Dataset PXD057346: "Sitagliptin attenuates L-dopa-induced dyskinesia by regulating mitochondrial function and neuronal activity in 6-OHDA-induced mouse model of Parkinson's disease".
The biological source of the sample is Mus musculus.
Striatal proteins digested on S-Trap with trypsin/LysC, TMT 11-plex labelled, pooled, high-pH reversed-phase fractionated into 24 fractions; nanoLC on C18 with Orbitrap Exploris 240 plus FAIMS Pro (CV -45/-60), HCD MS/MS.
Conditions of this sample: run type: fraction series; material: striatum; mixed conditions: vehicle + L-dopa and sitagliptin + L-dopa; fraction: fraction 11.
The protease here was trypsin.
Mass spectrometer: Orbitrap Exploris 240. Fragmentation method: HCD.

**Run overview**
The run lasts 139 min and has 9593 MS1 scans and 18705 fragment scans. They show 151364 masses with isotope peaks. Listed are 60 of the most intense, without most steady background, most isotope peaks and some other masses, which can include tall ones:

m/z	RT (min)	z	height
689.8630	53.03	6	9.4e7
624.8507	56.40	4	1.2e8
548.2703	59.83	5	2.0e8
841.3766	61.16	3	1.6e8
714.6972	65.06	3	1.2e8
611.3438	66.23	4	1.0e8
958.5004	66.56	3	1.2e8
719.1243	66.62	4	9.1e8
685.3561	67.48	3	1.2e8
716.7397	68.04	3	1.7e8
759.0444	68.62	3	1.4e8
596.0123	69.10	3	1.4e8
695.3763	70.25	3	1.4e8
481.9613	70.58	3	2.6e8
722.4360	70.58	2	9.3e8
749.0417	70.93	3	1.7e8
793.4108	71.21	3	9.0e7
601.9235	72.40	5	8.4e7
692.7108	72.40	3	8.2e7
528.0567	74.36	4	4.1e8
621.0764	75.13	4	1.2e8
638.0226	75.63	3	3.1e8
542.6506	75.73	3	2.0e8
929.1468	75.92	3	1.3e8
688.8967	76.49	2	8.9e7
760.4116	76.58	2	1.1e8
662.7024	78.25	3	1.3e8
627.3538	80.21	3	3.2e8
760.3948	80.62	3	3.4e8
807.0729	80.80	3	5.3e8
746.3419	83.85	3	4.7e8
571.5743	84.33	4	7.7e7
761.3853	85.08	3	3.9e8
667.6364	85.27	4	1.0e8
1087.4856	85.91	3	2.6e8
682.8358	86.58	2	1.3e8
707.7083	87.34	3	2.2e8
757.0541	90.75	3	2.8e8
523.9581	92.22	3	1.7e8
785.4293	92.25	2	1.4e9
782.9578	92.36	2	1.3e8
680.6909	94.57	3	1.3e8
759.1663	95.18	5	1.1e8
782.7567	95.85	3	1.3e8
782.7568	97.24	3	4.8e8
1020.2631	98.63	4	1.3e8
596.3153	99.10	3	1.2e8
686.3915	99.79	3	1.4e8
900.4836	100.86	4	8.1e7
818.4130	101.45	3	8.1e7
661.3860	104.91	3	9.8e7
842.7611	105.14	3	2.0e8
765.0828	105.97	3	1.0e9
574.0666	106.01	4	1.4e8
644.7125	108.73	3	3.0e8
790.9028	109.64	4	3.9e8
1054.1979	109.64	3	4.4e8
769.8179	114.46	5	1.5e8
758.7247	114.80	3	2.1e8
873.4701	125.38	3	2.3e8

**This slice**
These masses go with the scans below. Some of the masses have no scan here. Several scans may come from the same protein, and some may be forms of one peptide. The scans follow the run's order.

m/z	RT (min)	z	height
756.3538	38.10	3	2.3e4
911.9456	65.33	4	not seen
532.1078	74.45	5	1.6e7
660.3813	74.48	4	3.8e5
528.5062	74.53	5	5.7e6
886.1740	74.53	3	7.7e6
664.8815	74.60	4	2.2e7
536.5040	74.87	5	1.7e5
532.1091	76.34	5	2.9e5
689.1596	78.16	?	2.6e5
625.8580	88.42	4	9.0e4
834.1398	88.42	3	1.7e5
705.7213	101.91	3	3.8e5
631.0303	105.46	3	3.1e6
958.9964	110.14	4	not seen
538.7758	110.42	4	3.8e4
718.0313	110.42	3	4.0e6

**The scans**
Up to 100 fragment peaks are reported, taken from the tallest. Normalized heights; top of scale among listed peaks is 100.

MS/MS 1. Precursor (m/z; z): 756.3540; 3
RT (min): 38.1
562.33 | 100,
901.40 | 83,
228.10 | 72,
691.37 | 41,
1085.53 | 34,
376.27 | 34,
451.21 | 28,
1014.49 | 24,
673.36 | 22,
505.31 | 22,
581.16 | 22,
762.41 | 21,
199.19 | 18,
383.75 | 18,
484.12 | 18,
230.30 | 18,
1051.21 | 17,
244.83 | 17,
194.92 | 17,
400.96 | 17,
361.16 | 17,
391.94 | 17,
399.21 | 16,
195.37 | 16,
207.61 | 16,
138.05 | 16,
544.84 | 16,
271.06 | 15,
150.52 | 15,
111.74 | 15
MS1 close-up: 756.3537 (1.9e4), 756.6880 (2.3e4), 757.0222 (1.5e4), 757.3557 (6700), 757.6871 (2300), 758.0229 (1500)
Interpretation: LC(+57.02)RVEQDLAM(+15.99)GTDAEGEK(+229.16)
Assignment confidence: 90%
From: Syntaxin-binding protein 1 (Stxbp1, O08599)
Fragment ions: 376.27: y1, 451.21: b7(2+), 505.31: y2, 562.33: y3, 673.36: y4-H2O, 691.37: y4, 762.41: y5, 901.40: b7, 1014.49: b8, 1085.53: b9

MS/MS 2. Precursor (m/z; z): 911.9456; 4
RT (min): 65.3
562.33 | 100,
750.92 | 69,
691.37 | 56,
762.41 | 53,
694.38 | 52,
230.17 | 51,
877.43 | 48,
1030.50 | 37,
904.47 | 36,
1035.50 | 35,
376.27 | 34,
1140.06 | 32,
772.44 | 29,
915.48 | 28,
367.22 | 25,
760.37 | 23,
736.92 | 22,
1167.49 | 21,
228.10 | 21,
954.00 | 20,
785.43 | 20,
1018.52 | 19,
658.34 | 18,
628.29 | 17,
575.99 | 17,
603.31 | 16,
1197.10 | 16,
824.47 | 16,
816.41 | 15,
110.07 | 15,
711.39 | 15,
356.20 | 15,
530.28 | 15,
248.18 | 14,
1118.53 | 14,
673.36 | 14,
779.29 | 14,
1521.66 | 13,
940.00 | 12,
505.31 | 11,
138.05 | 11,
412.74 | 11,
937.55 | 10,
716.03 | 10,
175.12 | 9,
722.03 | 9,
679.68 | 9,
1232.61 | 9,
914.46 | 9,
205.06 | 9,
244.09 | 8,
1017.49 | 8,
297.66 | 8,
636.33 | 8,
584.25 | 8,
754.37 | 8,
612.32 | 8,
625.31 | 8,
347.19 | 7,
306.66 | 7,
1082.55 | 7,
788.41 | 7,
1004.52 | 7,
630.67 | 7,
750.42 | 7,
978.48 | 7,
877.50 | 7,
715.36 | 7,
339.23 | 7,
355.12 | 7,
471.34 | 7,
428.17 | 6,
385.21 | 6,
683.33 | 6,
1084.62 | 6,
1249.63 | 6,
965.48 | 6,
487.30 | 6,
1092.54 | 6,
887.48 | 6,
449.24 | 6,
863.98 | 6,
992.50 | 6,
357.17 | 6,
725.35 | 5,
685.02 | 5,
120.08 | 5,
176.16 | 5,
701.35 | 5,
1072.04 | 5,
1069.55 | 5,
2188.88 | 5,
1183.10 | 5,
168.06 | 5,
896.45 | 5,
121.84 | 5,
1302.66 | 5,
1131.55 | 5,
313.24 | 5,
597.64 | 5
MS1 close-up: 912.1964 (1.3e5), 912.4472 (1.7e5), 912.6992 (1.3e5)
Compared with scan 1, the neutral mass is about 1377.71 Da heavier. The peaks in common include scan 1's y1, y2, y3, y4 and y5. Shifted by that mass, divided by the ion's charge: that scan's b7(2+) to 1140.06 (b15(2+) here).
Interpretation: (+229.16)-HYQGTVDK(+229.16)LC(+47.98)RVEQDLAM(+15.99)GTDAEGEK(+229.16)
Assignment confidence: 90%
From: Syntaxin-binding protein 1 (Stxbp1, O08599)
Fragment ions: 110.07: H immonium, 205.06: int M(+15.99)G, 230.17: whole tag, 244.09: int QD, 339.23: a1, 357.17: int VEQ, 367.22: b1, 376.27: y1, 385.21: int RVE, 449.24: b6-H2O(2+), 471.34: int K(+229.16)L, 487.30: y2-H2O, 505.31: y2, 530.28: b2, 562.33: y3, 603.31: b11(3+), 636.33: b12(3+), 658.34: b3, 673.36: y4-H2O, 691.37: y4, 694.38: b8(2+), 715.36: b4, 722.03: b14(3+), 750.92: b9(2+), 760.37: b15(3+), 762.41: y5, 788.41: a5, 816.41: b5, 877.43: y6, 887.48: a6, 904.47: b11(2+), 915.48: b6, 954.00: b12(2+), 978.48: y7, 1017.49: y8-H2O, 1018.52: b13(2+), 1030.50: b7, 1035.50: y8, 1082.55: b14(2+), 1118.53: y9-CH4SO, 1131.55: b15-NH3(2+), 1140.06: b15(2+), 1302.66: y11-CH4SO

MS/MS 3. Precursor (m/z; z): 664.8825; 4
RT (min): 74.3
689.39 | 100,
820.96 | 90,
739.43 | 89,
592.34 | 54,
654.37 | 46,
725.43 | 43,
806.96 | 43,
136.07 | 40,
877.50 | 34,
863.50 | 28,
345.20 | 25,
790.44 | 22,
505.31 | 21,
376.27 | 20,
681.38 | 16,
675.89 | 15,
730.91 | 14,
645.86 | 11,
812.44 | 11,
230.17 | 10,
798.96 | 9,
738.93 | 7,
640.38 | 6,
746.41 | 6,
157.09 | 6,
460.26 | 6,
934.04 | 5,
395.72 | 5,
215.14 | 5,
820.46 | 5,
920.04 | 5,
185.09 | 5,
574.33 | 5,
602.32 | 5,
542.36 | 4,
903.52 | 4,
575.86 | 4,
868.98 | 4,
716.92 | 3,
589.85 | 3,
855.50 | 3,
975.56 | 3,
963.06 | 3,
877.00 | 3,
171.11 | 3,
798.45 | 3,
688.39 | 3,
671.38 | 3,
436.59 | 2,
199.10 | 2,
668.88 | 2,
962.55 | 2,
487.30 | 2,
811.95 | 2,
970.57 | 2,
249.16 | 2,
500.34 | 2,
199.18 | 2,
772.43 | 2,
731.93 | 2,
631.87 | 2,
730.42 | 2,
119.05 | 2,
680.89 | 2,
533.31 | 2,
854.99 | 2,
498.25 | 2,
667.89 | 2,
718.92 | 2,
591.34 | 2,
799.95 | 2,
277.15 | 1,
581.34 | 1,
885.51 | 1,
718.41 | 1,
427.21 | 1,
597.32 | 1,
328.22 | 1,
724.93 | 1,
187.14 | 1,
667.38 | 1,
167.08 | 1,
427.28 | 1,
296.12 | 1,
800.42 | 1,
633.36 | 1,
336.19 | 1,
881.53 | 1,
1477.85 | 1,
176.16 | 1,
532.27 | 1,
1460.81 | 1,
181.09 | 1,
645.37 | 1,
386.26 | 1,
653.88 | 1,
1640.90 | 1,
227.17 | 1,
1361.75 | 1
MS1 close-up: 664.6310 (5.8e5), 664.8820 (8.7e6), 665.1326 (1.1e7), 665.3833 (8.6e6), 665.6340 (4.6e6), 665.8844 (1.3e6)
Interpretation: (+229.16)-RREPLPSLEAVYLITPSEK(+229.16)
Assignment confidence: 99%
From: Syntaxin-binding protein 1 (Stxbp1, O08599)
Fragment ions: 136.07: Y immonium, 157.09: int PS-CO, 167.08: int PS-H2O, 171.11: int AV, 181.09: int TP-H2O, 185.09: int PS, 187.14: int IT-CO, 199.10: int TP, 199.18: int LI-CO, 215.14: int IT, 227.17: int LI, 230.17: whole tag, 249.16: int YL-CO, 277.15: int YL, 328.22: int LIT, 336.19: y4-H2O(2+), 345.20: y4(2+), 376.27: y1, 386.26: b1, 395.72: y5(2+), 427.21: int PSLE, 436.59: b9(3+), 460.26: b10(3+), 487.30: y2-H2O, 498.25: int PSLEA, 505.31: y2, 533.31: b7(2+), 542.36: b2, 574.33: y3-H2O, 581.34: b8-NH3(2+), 589.85: b8(2+), 592.34: y3, 597.32: int PSLEAV, 645.37: b9-H2O(2+), 645.86: b9-NH3(2+), 654.37: b9(2+), 671.38: y4-H2O, 680.89: b10-H2O(2+), 681.38: b10-NH3(2+), 689.39: y4, 730.42: b11-H2O(2+), 730.91: b11-NH3(2+), 739.43: b11(2+), 772.43: y5-H2O, 790.44: y5, 811.95: b12-H2O(2+), 812.44: b12-NH3(2+), 820.96: b12(2+), 868.98: b13-NH3(2+), 877.50: b13(2+), 881.53: b5, 885.51: y6-H2O, 903.52: y6, 934.04: b14(2+), 975.56: b15-H2O(2+), 1361.75: b10-NH3, 1460.81: b11-NH3, 1477.85: b11, 1640.90: b12

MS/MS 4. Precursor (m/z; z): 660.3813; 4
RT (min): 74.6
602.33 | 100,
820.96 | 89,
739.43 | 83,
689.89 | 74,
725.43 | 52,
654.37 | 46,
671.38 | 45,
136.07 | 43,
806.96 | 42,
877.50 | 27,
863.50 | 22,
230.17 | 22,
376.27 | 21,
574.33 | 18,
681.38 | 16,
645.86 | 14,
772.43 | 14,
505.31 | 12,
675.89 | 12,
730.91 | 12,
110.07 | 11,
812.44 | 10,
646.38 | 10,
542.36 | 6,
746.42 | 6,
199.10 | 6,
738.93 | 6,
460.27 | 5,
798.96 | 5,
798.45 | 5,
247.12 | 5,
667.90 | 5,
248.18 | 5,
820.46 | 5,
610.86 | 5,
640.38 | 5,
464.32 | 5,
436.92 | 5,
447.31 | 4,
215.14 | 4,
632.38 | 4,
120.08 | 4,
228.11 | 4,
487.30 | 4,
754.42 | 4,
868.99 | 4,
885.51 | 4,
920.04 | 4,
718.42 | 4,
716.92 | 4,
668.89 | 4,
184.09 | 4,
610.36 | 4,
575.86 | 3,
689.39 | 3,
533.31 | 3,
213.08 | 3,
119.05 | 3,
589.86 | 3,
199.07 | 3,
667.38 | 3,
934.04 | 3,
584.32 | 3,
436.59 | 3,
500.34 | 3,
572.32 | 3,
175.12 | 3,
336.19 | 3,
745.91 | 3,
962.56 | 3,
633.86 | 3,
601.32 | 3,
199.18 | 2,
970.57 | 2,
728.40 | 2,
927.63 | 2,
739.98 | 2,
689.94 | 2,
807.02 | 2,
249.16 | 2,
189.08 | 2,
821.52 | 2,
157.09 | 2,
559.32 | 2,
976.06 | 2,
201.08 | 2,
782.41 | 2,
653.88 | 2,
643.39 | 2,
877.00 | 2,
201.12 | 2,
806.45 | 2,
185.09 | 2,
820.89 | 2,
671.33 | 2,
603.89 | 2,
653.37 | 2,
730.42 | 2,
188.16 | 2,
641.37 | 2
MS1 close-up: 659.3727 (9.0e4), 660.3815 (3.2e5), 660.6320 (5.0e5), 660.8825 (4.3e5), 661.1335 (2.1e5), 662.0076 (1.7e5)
Against scan 3, the neutral mass is about 18.00 Da lighter. Recurring here: that scan's b9(3+), b10(3+), b11(2+), b12(2+), b13(2+), b14(2+), y1 and y2. Moved by the same mass, divided by the ion's charge: scan 3's y3 to 574.33, y4 to 671.38, y4(2+) to 336.19, y5 to 772.43, y6 to 885.51.
Interpretation: (+229.16)-RREPLPSLEAVYLITPS(-18.01)EK(+229.16)
Assignment confidence: 90%
From: Syntaxin-binding protein 1 (Stxbp1, O08599)
Fragment ions: 136.07: Y immonium, 157.09: int PS-CO, 185.09: int PS, 199.07: int S(-18.01)E, 199.10: int TP, 201.08: int EA, 201.12: int SL, 215.14: int IT, 230.17: whole tag, 336.19: y4(2+), 376.27: y1, 436.59: b9(3+), 436.92: b9(3+)+i, 460.27: b10(3+), 487.30: y2-H2O, 505.31: y2, 533.31: b7(2+), 542.36: b2, 574.33: y3, 589.86: b8(2+), 645.86: b9-NH3(2+), 653.37: y4-H2O, 654.37: b9(2+), 671.38: y4, 681.38: b10-NH3(2+), 689.89: b10(2+), 730.42: b11-H2O(2+), 739.43: b11(2+), 754.42: y5-H2O, 772.43: y5, 812.44: b12-NH3(2+), 820.96: b12(2+), 868.99: b13-NH3(2+), 877.50: b13(2+), 885.51: y6, 934.04: b14(2+)

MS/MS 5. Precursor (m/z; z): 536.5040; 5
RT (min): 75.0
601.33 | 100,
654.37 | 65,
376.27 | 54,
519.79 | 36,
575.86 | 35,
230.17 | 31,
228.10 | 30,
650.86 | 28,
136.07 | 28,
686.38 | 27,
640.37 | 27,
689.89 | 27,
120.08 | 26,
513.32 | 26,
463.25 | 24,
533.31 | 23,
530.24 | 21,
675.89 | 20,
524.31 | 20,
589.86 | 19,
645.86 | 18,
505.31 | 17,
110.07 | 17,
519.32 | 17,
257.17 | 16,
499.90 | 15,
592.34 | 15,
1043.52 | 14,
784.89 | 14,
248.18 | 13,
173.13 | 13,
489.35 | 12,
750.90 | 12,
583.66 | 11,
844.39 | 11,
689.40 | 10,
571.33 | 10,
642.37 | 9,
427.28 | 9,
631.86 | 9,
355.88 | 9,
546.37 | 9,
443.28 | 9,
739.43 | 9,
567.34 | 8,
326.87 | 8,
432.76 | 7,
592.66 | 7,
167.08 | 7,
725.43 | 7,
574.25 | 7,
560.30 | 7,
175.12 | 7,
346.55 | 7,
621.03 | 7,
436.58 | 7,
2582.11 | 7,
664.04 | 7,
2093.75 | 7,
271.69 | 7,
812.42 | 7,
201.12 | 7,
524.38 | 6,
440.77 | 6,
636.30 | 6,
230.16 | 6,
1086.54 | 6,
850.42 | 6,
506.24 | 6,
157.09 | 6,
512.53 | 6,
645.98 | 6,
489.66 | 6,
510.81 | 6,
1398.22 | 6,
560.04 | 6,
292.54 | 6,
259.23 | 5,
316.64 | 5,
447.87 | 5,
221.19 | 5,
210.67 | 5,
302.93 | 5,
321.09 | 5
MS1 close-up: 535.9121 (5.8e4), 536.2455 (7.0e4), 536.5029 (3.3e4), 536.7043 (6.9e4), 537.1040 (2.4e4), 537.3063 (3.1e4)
Interpretation: unknown

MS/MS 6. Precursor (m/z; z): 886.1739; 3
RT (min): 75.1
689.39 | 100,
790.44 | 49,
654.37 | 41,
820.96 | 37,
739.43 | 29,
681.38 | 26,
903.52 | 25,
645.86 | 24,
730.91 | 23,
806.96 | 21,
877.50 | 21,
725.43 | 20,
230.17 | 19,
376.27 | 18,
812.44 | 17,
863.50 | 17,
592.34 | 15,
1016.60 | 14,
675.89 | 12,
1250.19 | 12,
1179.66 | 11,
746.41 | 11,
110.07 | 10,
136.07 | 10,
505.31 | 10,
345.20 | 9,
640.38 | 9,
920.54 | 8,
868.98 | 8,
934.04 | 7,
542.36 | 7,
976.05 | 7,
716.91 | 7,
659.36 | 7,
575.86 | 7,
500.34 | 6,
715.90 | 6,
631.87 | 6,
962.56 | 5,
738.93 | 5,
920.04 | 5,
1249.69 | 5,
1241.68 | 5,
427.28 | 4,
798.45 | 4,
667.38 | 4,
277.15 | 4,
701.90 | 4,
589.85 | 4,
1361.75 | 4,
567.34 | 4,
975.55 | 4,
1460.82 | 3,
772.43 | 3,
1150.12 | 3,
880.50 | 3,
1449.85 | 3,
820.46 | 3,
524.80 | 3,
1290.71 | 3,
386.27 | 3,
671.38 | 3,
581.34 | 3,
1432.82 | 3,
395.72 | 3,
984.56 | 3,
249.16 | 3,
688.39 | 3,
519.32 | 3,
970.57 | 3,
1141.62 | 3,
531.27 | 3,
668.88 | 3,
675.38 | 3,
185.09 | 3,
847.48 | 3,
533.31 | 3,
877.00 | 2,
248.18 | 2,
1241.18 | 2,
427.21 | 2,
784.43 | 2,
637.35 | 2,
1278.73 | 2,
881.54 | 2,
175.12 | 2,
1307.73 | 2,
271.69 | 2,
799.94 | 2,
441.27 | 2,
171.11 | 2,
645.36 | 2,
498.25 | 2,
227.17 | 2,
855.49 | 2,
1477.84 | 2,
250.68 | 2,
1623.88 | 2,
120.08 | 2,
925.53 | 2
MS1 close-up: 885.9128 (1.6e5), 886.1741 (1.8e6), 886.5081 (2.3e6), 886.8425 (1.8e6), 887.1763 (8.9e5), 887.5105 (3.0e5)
The same neutral mass as scan 3, at another charge. Shared peaks include that scan's y1, y2, y3, y4, y4(2+), y5, y5(2+) and y6.
Interpretation: (+229.16)-RREPLPSLEAVYLITPSEK(+229.16)
Assignment confidence: 99%
From: Syntaxin-binding protein 1 (Stxbp1, O08599)
Fragment ions: 136.07: Y immonium, 171.11: int AV, 185.09: int PS, 227.17: int LI, 230.17: whole tag, 249.16: int YL-CO, 271.69: b2(2+), 277.15: int YL, 345.20: y4(2+), 376.27: y1, 386.27: b1, 395.72: y5(2+), 427.21: int PSLE, 441.27: b5(2+), 498.25: int PSLEA, 505.31: y2, 524.80: b7-NH3(2+), 533.31: b7(2+), 542.36: b2, 581.34: b8-NH3(2+), 589.85: b8(2+), 592.34: y3, 645.86: b9-NH3(2+), 654.37: b9(2+), 671.38: y4-H2O, 681.38: b10-NH3(2+), 689.39: y4, 730.91: b11-NH3(2+), 739.43: b11(2+), 772.43: y5-H2O, 790.44: y5, 812.44: b12-NH3(2+), 820.96: b12(2+), 868.98: b13-NH3(2+), 877.50: b13(2+), 880.50: prec-NH3(3+), 881.54: b5, 903.52: y6, 925.53: b14-NH3(2+), 934.04: b14(2+), 975.55: b15-H2O(2+), 976.05: b15-NH3(2+), 984.56: b15(2+), 1016.60: y7, 1179.66: y8, 1278.73: y9, 1290.71: b9-NH3, 1307.73: b9, 1361.75: b10-NH3, 1449.85: a11, 1460.82: b11-NH3, 1477.84: b11, 1623.88: b12-NH3

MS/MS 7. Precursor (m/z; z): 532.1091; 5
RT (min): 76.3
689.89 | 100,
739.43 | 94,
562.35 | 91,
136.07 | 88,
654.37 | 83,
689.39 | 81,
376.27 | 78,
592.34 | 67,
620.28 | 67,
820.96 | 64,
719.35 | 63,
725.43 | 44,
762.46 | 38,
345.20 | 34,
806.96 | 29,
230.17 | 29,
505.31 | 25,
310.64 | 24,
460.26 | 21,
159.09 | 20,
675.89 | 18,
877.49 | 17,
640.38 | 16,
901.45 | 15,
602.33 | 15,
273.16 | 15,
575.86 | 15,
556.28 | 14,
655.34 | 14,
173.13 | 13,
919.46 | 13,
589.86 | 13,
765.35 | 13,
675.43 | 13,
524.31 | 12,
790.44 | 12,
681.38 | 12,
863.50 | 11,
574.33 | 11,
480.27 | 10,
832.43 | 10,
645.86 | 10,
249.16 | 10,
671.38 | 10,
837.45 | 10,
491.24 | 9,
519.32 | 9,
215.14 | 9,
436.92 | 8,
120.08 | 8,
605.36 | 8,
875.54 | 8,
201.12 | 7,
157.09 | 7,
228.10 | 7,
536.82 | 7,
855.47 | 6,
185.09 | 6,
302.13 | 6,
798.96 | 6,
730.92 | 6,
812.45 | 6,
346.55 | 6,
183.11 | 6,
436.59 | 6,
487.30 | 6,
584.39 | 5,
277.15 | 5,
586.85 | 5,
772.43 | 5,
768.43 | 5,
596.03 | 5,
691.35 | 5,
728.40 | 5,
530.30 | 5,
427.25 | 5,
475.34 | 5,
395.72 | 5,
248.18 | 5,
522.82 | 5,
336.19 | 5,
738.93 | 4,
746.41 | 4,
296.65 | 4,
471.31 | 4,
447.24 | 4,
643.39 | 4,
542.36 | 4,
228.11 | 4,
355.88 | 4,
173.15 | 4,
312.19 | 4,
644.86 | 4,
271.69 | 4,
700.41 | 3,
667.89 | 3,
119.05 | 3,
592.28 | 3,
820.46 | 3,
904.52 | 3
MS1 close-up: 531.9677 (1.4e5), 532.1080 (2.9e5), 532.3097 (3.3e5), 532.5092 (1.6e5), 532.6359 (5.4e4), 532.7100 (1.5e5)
The same neutral mass as scan 3, in a different charge state, but 2 min later. The peaks in common include scan 3's b13(2+), y1, y2, y3, y4, y4(2+), y5 and y5(2+).
Interpretation: (+229.16)-RREPLPSLEAVYLITPSEK(+229.16)
Assignment confidence: 99%
From: Syntaxin-binding protein 1 (Stxbp1, O08599)
Fragment ions: 136.07: Y immonium, 157.09: int PS-CO, 173.13: int SL-CO, 183.11: int SL-H2O, 185.09: int PS, 201.12: int SL, 215.14: int IT, 230.17: whole tag, 249.16: int YL-CO, 271.69: b2(2+), 277.15: int YL, 312.19: int ITP, 336.19: y4-H2O(2+), 345.20: y4(2+), 355.88: b7(3+), 376.27: y1, 395.72: y5(2+), 436.59: b9(3+), 436.92: b9(3+)+i, 460.26: b10(3+), 487.30: y2-H2O, 505.31: y2, 524.31: b7-H2O(2+), 542.36: b2, 574.33: y3-H2O, 589.86: b8(2+), 592.34: y3, 645.86: b9-NH3(2+), 654.37: b9(2+), 671.38: y4-H2O, 681.38: b10-NH3(2+), 689.39: y4, 689.89: b10(2+), 730.92: b11-NH3(2+), 739.43: b11(2+), 772.43: y5-H2O, 790.44: y5, 812.45: b12-NH3(2+), 820.96: b12(2+), 877.49: b13(2+)

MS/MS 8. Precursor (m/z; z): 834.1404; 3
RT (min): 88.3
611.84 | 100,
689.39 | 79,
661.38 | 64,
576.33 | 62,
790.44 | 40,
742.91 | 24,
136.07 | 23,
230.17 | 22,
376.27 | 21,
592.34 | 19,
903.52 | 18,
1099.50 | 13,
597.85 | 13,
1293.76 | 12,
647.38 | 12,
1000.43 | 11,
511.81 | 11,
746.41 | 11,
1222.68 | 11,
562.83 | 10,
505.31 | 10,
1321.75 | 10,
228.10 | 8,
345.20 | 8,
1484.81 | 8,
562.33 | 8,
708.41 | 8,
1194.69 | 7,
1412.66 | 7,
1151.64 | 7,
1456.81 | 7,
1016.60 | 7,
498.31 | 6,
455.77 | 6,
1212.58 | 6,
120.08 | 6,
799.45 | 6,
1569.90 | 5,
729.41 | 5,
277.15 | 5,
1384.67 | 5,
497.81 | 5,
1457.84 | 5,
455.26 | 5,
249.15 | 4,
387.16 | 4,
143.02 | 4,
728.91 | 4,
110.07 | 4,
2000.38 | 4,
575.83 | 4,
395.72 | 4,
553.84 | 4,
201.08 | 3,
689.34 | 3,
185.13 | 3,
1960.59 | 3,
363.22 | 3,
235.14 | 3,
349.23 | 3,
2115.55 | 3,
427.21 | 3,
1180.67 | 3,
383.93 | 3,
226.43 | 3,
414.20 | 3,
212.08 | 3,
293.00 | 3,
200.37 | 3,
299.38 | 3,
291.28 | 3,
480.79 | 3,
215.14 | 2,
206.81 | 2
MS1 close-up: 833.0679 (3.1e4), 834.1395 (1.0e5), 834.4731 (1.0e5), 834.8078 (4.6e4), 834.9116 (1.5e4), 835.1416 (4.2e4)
Relative to scan 6, this peptide measures about 156.10 Da lighter. Recurring here: that scan's y2, y3, y4, y4(2+), y5, y5(2+), y6 and y7. Shifted by that mass, divided by the ion's charge: scan 6's b5(2+) to 363.22 (b4(2+) here), b7(2+) to 455.26 (b6(2+) here), b8(2+) to 511.81 (b7(2+) here), b9 to 1151.64 (b8 here), b9(2+) to 576.33 (b8(2+) here).
Interpretation: (+229.16)-REPLPSLEAVYLITPSEK(+229.16)
Assignment confidence: 99%
From: Syntaxin-binding protein 1 (Stxbp1, O08599)
Fragment ions: 136.07: Y immonium, 201.08: int EA, 215.14: int IT, 230.17: whole tag, 249.15: int YL-CO, 277.15: int YL, 345.20: y4(2+), 363.22: b4(2+), 376.27: y1, 395.72: y5(2+), 427.21: int PSLE, 455.26: b6(2+), 505.31: y2, 511.81: b7(2+), 576.33: b8(2+), 592.34: y3, 611.84: b9(2+), 661.38: b10(2+), 689.39: y4, 708.41: b4-NH3, 742.91: b11(2+), 790.44: y5, 799.45: b12(2+), 903.52: y6, 1016.60: y7, 1151.64: b8, 1194.69: a9, 1222.68: b9, 1293.76: a10, 1321.75: b10, 1456.81: a11, 1484.81: b11

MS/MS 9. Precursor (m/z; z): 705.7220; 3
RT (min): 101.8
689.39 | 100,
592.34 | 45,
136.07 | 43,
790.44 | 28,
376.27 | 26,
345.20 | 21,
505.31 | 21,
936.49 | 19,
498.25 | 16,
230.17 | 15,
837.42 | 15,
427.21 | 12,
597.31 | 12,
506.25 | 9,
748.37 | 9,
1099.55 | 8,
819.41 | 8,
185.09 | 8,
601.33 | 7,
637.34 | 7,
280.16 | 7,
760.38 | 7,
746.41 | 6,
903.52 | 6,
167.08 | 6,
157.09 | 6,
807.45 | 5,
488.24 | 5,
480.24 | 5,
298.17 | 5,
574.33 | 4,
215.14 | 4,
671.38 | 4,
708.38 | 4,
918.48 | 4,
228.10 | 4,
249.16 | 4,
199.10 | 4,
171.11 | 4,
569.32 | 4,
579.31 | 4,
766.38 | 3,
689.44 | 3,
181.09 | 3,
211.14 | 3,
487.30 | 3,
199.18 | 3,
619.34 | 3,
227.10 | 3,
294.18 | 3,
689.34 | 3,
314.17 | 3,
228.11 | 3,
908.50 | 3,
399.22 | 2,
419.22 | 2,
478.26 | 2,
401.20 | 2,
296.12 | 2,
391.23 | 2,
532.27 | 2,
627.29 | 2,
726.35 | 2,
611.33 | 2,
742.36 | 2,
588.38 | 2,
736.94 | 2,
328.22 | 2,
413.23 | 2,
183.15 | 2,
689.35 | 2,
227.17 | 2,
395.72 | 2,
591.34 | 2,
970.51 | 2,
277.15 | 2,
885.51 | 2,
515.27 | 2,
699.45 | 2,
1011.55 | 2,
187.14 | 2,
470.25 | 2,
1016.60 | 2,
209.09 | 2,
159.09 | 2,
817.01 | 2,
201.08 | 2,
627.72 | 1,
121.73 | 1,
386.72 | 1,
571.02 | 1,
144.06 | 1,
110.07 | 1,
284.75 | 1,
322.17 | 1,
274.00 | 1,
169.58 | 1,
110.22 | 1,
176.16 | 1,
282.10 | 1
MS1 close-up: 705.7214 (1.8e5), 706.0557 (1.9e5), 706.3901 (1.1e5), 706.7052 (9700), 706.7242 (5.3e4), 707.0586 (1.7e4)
Compared with scan 8, the neutral mass is about 385.26 Da lighter. Recurring here: that scan's y2, y3, y4, y4(2+), y5, y5(2+), y6 and y7. Moved by the same mass: that scan's b8 to 766.38 (b7 here), b9 to 837.42 (b8 here), b10 to 936.49 (b9 here), b11 to 1099.55 (b10 here).
Interpretation: EPLPSLEAVYLITPSEK(+229.16)
Assignment confidence: 99%
From: Syntaxin-binding protein 1 (Stxbp1, O08599)
Fragment ions: 136.07: Y immonium, 157.09: int PS-CO, 167.08: int PS-H2O, 171.11: int AV, 183.15: int PL-CO, 185.09: int PS, 187.14: int IT-CO, 199.10: a2, 199.18: int LI-CO, 201.08: int EA, 209.09: b2-H2O, 211.14: int PL, 215.14: int IT, 227.10: b2, 227.17: int LI, 230.17: whole tag, 249.16: int YL-CO, 277.15: int YL, 280.16: int LPS-H2O, 298.17: int LPS, 314.17: int LEA, 322.17: b3-H2O, 328.22: int LIT, 345.20: y4(2+), 376.27: y1, 386.72: y5-H2O(2+), 395.72: y5(2+), 399.22: int ITPS, 401.20: int SLEA, 413.23: int LEAV, 419.22: b4-H2O, 427.21: int PSLE, 487.30: y2-H2O, 498.25: int PSLEA, 505.31: y2, 506.25: b5-H2O, 574.33: y3-H2O, 592.34: y3, 597.31: int PSLEAV, 619.34: b6-H2O, 637.34: b6, 671.38: y4-H2O, 689.39: y4, 748.37: b7-H2O, 766.38: b7, 790.44: y5, 819.41: b8-H2O, 837.42: b8, 885.51: y6-H2O, 903.52: y6, 908.50: a9, 918.48: b9-H2O, 936.49: b9, 1016.60: y7, 1099.55: b10

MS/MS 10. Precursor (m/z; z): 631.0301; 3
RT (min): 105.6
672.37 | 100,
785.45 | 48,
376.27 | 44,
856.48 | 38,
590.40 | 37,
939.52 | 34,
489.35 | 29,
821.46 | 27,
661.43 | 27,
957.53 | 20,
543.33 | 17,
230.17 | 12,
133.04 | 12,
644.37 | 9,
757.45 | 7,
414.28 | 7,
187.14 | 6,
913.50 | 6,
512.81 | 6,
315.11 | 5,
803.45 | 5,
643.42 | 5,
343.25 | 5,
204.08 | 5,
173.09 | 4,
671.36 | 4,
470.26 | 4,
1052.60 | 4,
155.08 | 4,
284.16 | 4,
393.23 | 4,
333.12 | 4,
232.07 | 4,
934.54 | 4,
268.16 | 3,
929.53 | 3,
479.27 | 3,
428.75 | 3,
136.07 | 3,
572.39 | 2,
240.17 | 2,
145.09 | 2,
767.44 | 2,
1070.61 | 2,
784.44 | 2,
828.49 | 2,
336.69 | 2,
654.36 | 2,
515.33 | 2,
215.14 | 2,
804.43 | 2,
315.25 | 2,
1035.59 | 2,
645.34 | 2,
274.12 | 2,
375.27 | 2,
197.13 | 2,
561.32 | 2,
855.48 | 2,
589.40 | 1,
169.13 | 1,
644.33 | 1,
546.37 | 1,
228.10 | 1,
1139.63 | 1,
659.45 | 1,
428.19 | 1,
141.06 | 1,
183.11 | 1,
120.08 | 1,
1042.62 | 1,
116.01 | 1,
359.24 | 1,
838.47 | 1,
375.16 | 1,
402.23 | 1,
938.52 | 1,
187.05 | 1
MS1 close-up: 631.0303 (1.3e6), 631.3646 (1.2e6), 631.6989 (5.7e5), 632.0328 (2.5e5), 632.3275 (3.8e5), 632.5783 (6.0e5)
Interpretation: (+229.16)-LAEQ(+0.98)IATLC(+57.02)ATLK(+229.16)
Assignment confidence: 99%
From: Syntaxin-binding protein 1 (Stxbp1, O08599)
Fragment ions: 133.04: C(cam) immonium, 145.09: int AT-CO, 155.08: int AT-H2O, 173.09: int AT, 187.14: int TL-CO, 197.13: int TL-H2O, 204.08: int C(+57.02)A-CO, 215.14: int TL, 230.17: whole tag, 232.07: int C(+57.02)A, 274.12: int LC(+57.02), 315.11: int C(+57.02)AT-H2O, 315.25: a1, 333.12: int C(+57.02)AT, 343.25: b1, 359.24: y1-NH3, 375.16: int TLC(+57.02), 376.27: y1, 402.23: y5-H2O(2+), 414.28: b2, 489.35: y2, 515.33: a3, 543.33: b3, 572.39: y3-H2O, 590.40: y3, 643.42: y4-H2O, 644.37: a4, 654.36: b4-H2O, 661.43: y4, 672.37: b4, 757.45: a5, 767.44: b5-H2O, 785.45: b5, 803.45: y5-H2O, 804.43: y5-NH3, 821.46: y5, 828.49: a6, 838.47: b6-H2O, 856.48: b6, 929.53: a7, 934.54: y6, 939.52: b7-H2O, 957.53: b7, 1035.59: y7, 1042.62: a8, 1052.60: b8-H2O, 1070.61: b8

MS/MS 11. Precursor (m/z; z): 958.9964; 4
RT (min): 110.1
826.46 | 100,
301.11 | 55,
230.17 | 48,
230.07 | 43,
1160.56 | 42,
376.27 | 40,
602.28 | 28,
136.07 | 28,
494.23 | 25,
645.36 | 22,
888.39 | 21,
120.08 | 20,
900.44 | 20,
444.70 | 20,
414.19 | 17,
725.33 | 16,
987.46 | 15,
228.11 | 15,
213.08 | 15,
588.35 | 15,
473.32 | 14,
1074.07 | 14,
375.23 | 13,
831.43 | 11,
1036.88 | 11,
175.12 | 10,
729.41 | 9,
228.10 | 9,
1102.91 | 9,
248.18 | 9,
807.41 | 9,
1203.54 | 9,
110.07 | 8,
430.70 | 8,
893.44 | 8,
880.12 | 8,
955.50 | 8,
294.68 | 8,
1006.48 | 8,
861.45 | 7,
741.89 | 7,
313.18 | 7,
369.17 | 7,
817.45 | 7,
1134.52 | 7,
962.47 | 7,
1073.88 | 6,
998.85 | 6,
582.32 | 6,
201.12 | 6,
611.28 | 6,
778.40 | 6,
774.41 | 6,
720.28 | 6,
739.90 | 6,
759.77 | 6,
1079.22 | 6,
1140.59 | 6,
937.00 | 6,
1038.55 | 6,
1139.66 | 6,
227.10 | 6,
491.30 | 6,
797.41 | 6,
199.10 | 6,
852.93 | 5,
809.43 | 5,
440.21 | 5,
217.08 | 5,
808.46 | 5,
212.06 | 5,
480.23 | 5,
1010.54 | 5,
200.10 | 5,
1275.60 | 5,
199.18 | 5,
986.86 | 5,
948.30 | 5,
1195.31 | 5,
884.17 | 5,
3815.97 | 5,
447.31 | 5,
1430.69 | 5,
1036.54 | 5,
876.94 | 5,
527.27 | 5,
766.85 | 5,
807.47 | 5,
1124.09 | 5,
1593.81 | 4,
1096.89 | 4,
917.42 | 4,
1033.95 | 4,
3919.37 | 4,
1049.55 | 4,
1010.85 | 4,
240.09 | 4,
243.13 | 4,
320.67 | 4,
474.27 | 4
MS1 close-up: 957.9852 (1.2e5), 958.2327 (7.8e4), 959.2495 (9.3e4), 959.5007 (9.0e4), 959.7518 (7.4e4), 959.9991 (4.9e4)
Interpretation: DNALLAQLIQDK(+229.16)LDAYK(+229.16)ADDPTMGEGPDK(+229.16)
Assignment confidence: 99%
From: Syntaxin-binding protein 1 (Stxbp1, O08599)
Fragment ions: 136.07: Y immonium, 212.06: b2-H2O, 230.07: b2, 230.17: whole tag, 294.68: y3(2+), 301.11: b3, 313.18: int LAQ, 376.27: y1, 414.19: b4, 474.27: y2-NH3, 491.30: y2, 527.27: b5, 588.35: y3, 645.36: y4, 774.41: y5, 831.43: y6, 880.12: y18(3+), 962.47: y7, 998.85: y21(3+), 1036.54: y22(3+), 1036.88: y22(3+)+i, 1079.22: y23(3+), 1102.91: y24(3+), 1140.59: y25(3+), 1160.56: y9, 1275.60: y10

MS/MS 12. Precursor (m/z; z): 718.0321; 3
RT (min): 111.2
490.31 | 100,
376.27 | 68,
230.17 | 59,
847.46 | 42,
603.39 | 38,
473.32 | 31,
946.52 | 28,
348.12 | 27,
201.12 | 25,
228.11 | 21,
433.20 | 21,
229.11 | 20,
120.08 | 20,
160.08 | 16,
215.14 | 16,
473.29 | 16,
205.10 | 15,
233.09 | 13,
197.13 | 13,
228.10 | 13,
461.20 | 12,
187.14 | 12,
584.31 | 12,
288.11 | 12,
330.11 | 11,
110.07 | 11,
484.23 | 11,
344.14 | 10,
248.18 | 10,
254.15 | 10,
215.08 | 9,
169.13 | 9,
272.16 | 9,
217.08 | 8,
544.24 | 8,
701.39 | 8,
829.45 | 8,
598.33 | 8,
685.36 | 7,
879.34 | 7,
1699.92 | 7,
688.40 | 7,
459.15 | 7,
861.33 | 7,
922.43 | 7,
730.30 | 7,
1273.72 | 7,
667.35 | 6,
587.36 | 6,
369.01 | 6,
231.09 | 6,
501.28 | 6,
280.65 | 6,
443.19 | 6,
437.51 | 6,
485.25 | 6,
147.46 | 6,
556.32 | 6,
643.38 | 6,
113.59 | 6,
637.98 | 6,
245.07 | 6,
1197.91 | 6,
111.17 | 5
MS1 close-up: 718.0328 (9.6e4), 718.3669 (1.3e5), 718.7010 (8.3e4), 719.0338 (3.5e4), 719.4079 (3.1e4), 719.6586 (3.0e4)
Interpretation: MTDIMTEGITIVEDINK(+229.16)
Assignment confidence: 90%
From: Syntaxin-binding protein 1 (Stxbp1, O08599)
Fragment ions: 205.10: a2, 215.08: b2-H2O, 230.17: whole tag, 233.09: b2, 254.15: int GIT-H2O, 272.16: int GIT, 288.11: int TEG, 330.11: b3-H2O, 344.14: int VED, 348.12: b3, 376.27: y1, 433.20: a4, 443.19: b4-H2O, 461.20: b4, 473.29: y2-NH3, 490.31: y2, 603.39: y3, 701.39: y4-NH3, 829.45: y5-H2O, 847.46: y5, 861.33: b8-H2O, 879.34: b8, 946.52: y6

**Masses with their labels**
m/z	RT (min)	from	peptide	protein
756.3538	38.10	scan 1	LC(+57.02)RVEQDLAM(+15.99)GTDAEGEK(+229.16)	Stxbp1
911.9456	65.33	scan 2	(+229.16)-HYQGTVDK(+229.16)LC(+47.98)RVEQDLAM(+15.99)GTDAEGEK(+229.16)	Stxbp1
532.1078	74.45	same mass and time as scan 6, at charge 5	(+229.16)-RREPLPSLEAVYLITPSEK(+229.16)	Stxbp1
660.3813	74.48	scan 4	(+229.16)-RREPLPSLEAVYLITPS(-18.01)EK(+229.16)	Stxbp1
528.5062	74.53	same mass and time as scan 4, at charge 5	(+229.16)-RREPLPSLEAVYLITPS(-18.01)EK(+229.16)	Stxbp1
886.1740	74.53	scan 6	(+229.16)-RREPLPSLEAVYLITPSEK(+229.16)	Stxbp1
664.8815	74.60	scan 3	(+229.16)-RREPLPSLEAVYLITPSEK(+229.16)	Stxbp1
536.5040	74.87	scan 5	unassigned	-
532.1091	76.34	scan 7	(+229.16)-RREPLPSLEAVYLITPSEK(+229.16)	Stxbp1
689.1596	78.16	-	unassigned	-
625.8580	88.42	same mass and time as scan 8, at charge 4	(+229.16)-REPLPSLEAVYLITPSEK(+229.16)	Stxbp1
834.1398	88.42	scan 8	(+229.16)-REPLPSLEAVYLITPSEK(+229.16)	Stxbp1
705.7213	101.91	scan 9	EPLPSLEAVYLITPSEK(+229.16)	Stxbp1
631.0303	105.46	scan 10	(+229.16)-LAEQ(+0.98)IATLC(+57.02)ATLK(+229.16)	Stxbp1
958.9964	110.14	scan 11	DNALLAQLIQDK(+229.16)LDAYK(+229.16)ADDPTMGEGPDK(+229.16)	Stxbp1
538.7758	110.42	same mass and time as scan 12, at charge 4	MTDIMTEGITIVEDINK(+229.16)	Stxbp1
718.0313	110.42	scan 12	MTDIMTEGITIVEDINK(+229.16)	Stxbp1

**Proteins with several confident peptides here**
- Scans 1, 2, 3, 4, 6, 7, 8, 9, 10, 11 and 12: 8 peptides of Syntaxin-binding protein 1 (Stxbp1, O08599). These scans cover residues 47-82, 172-184, 197-225 and 357-382 of its 594 residues.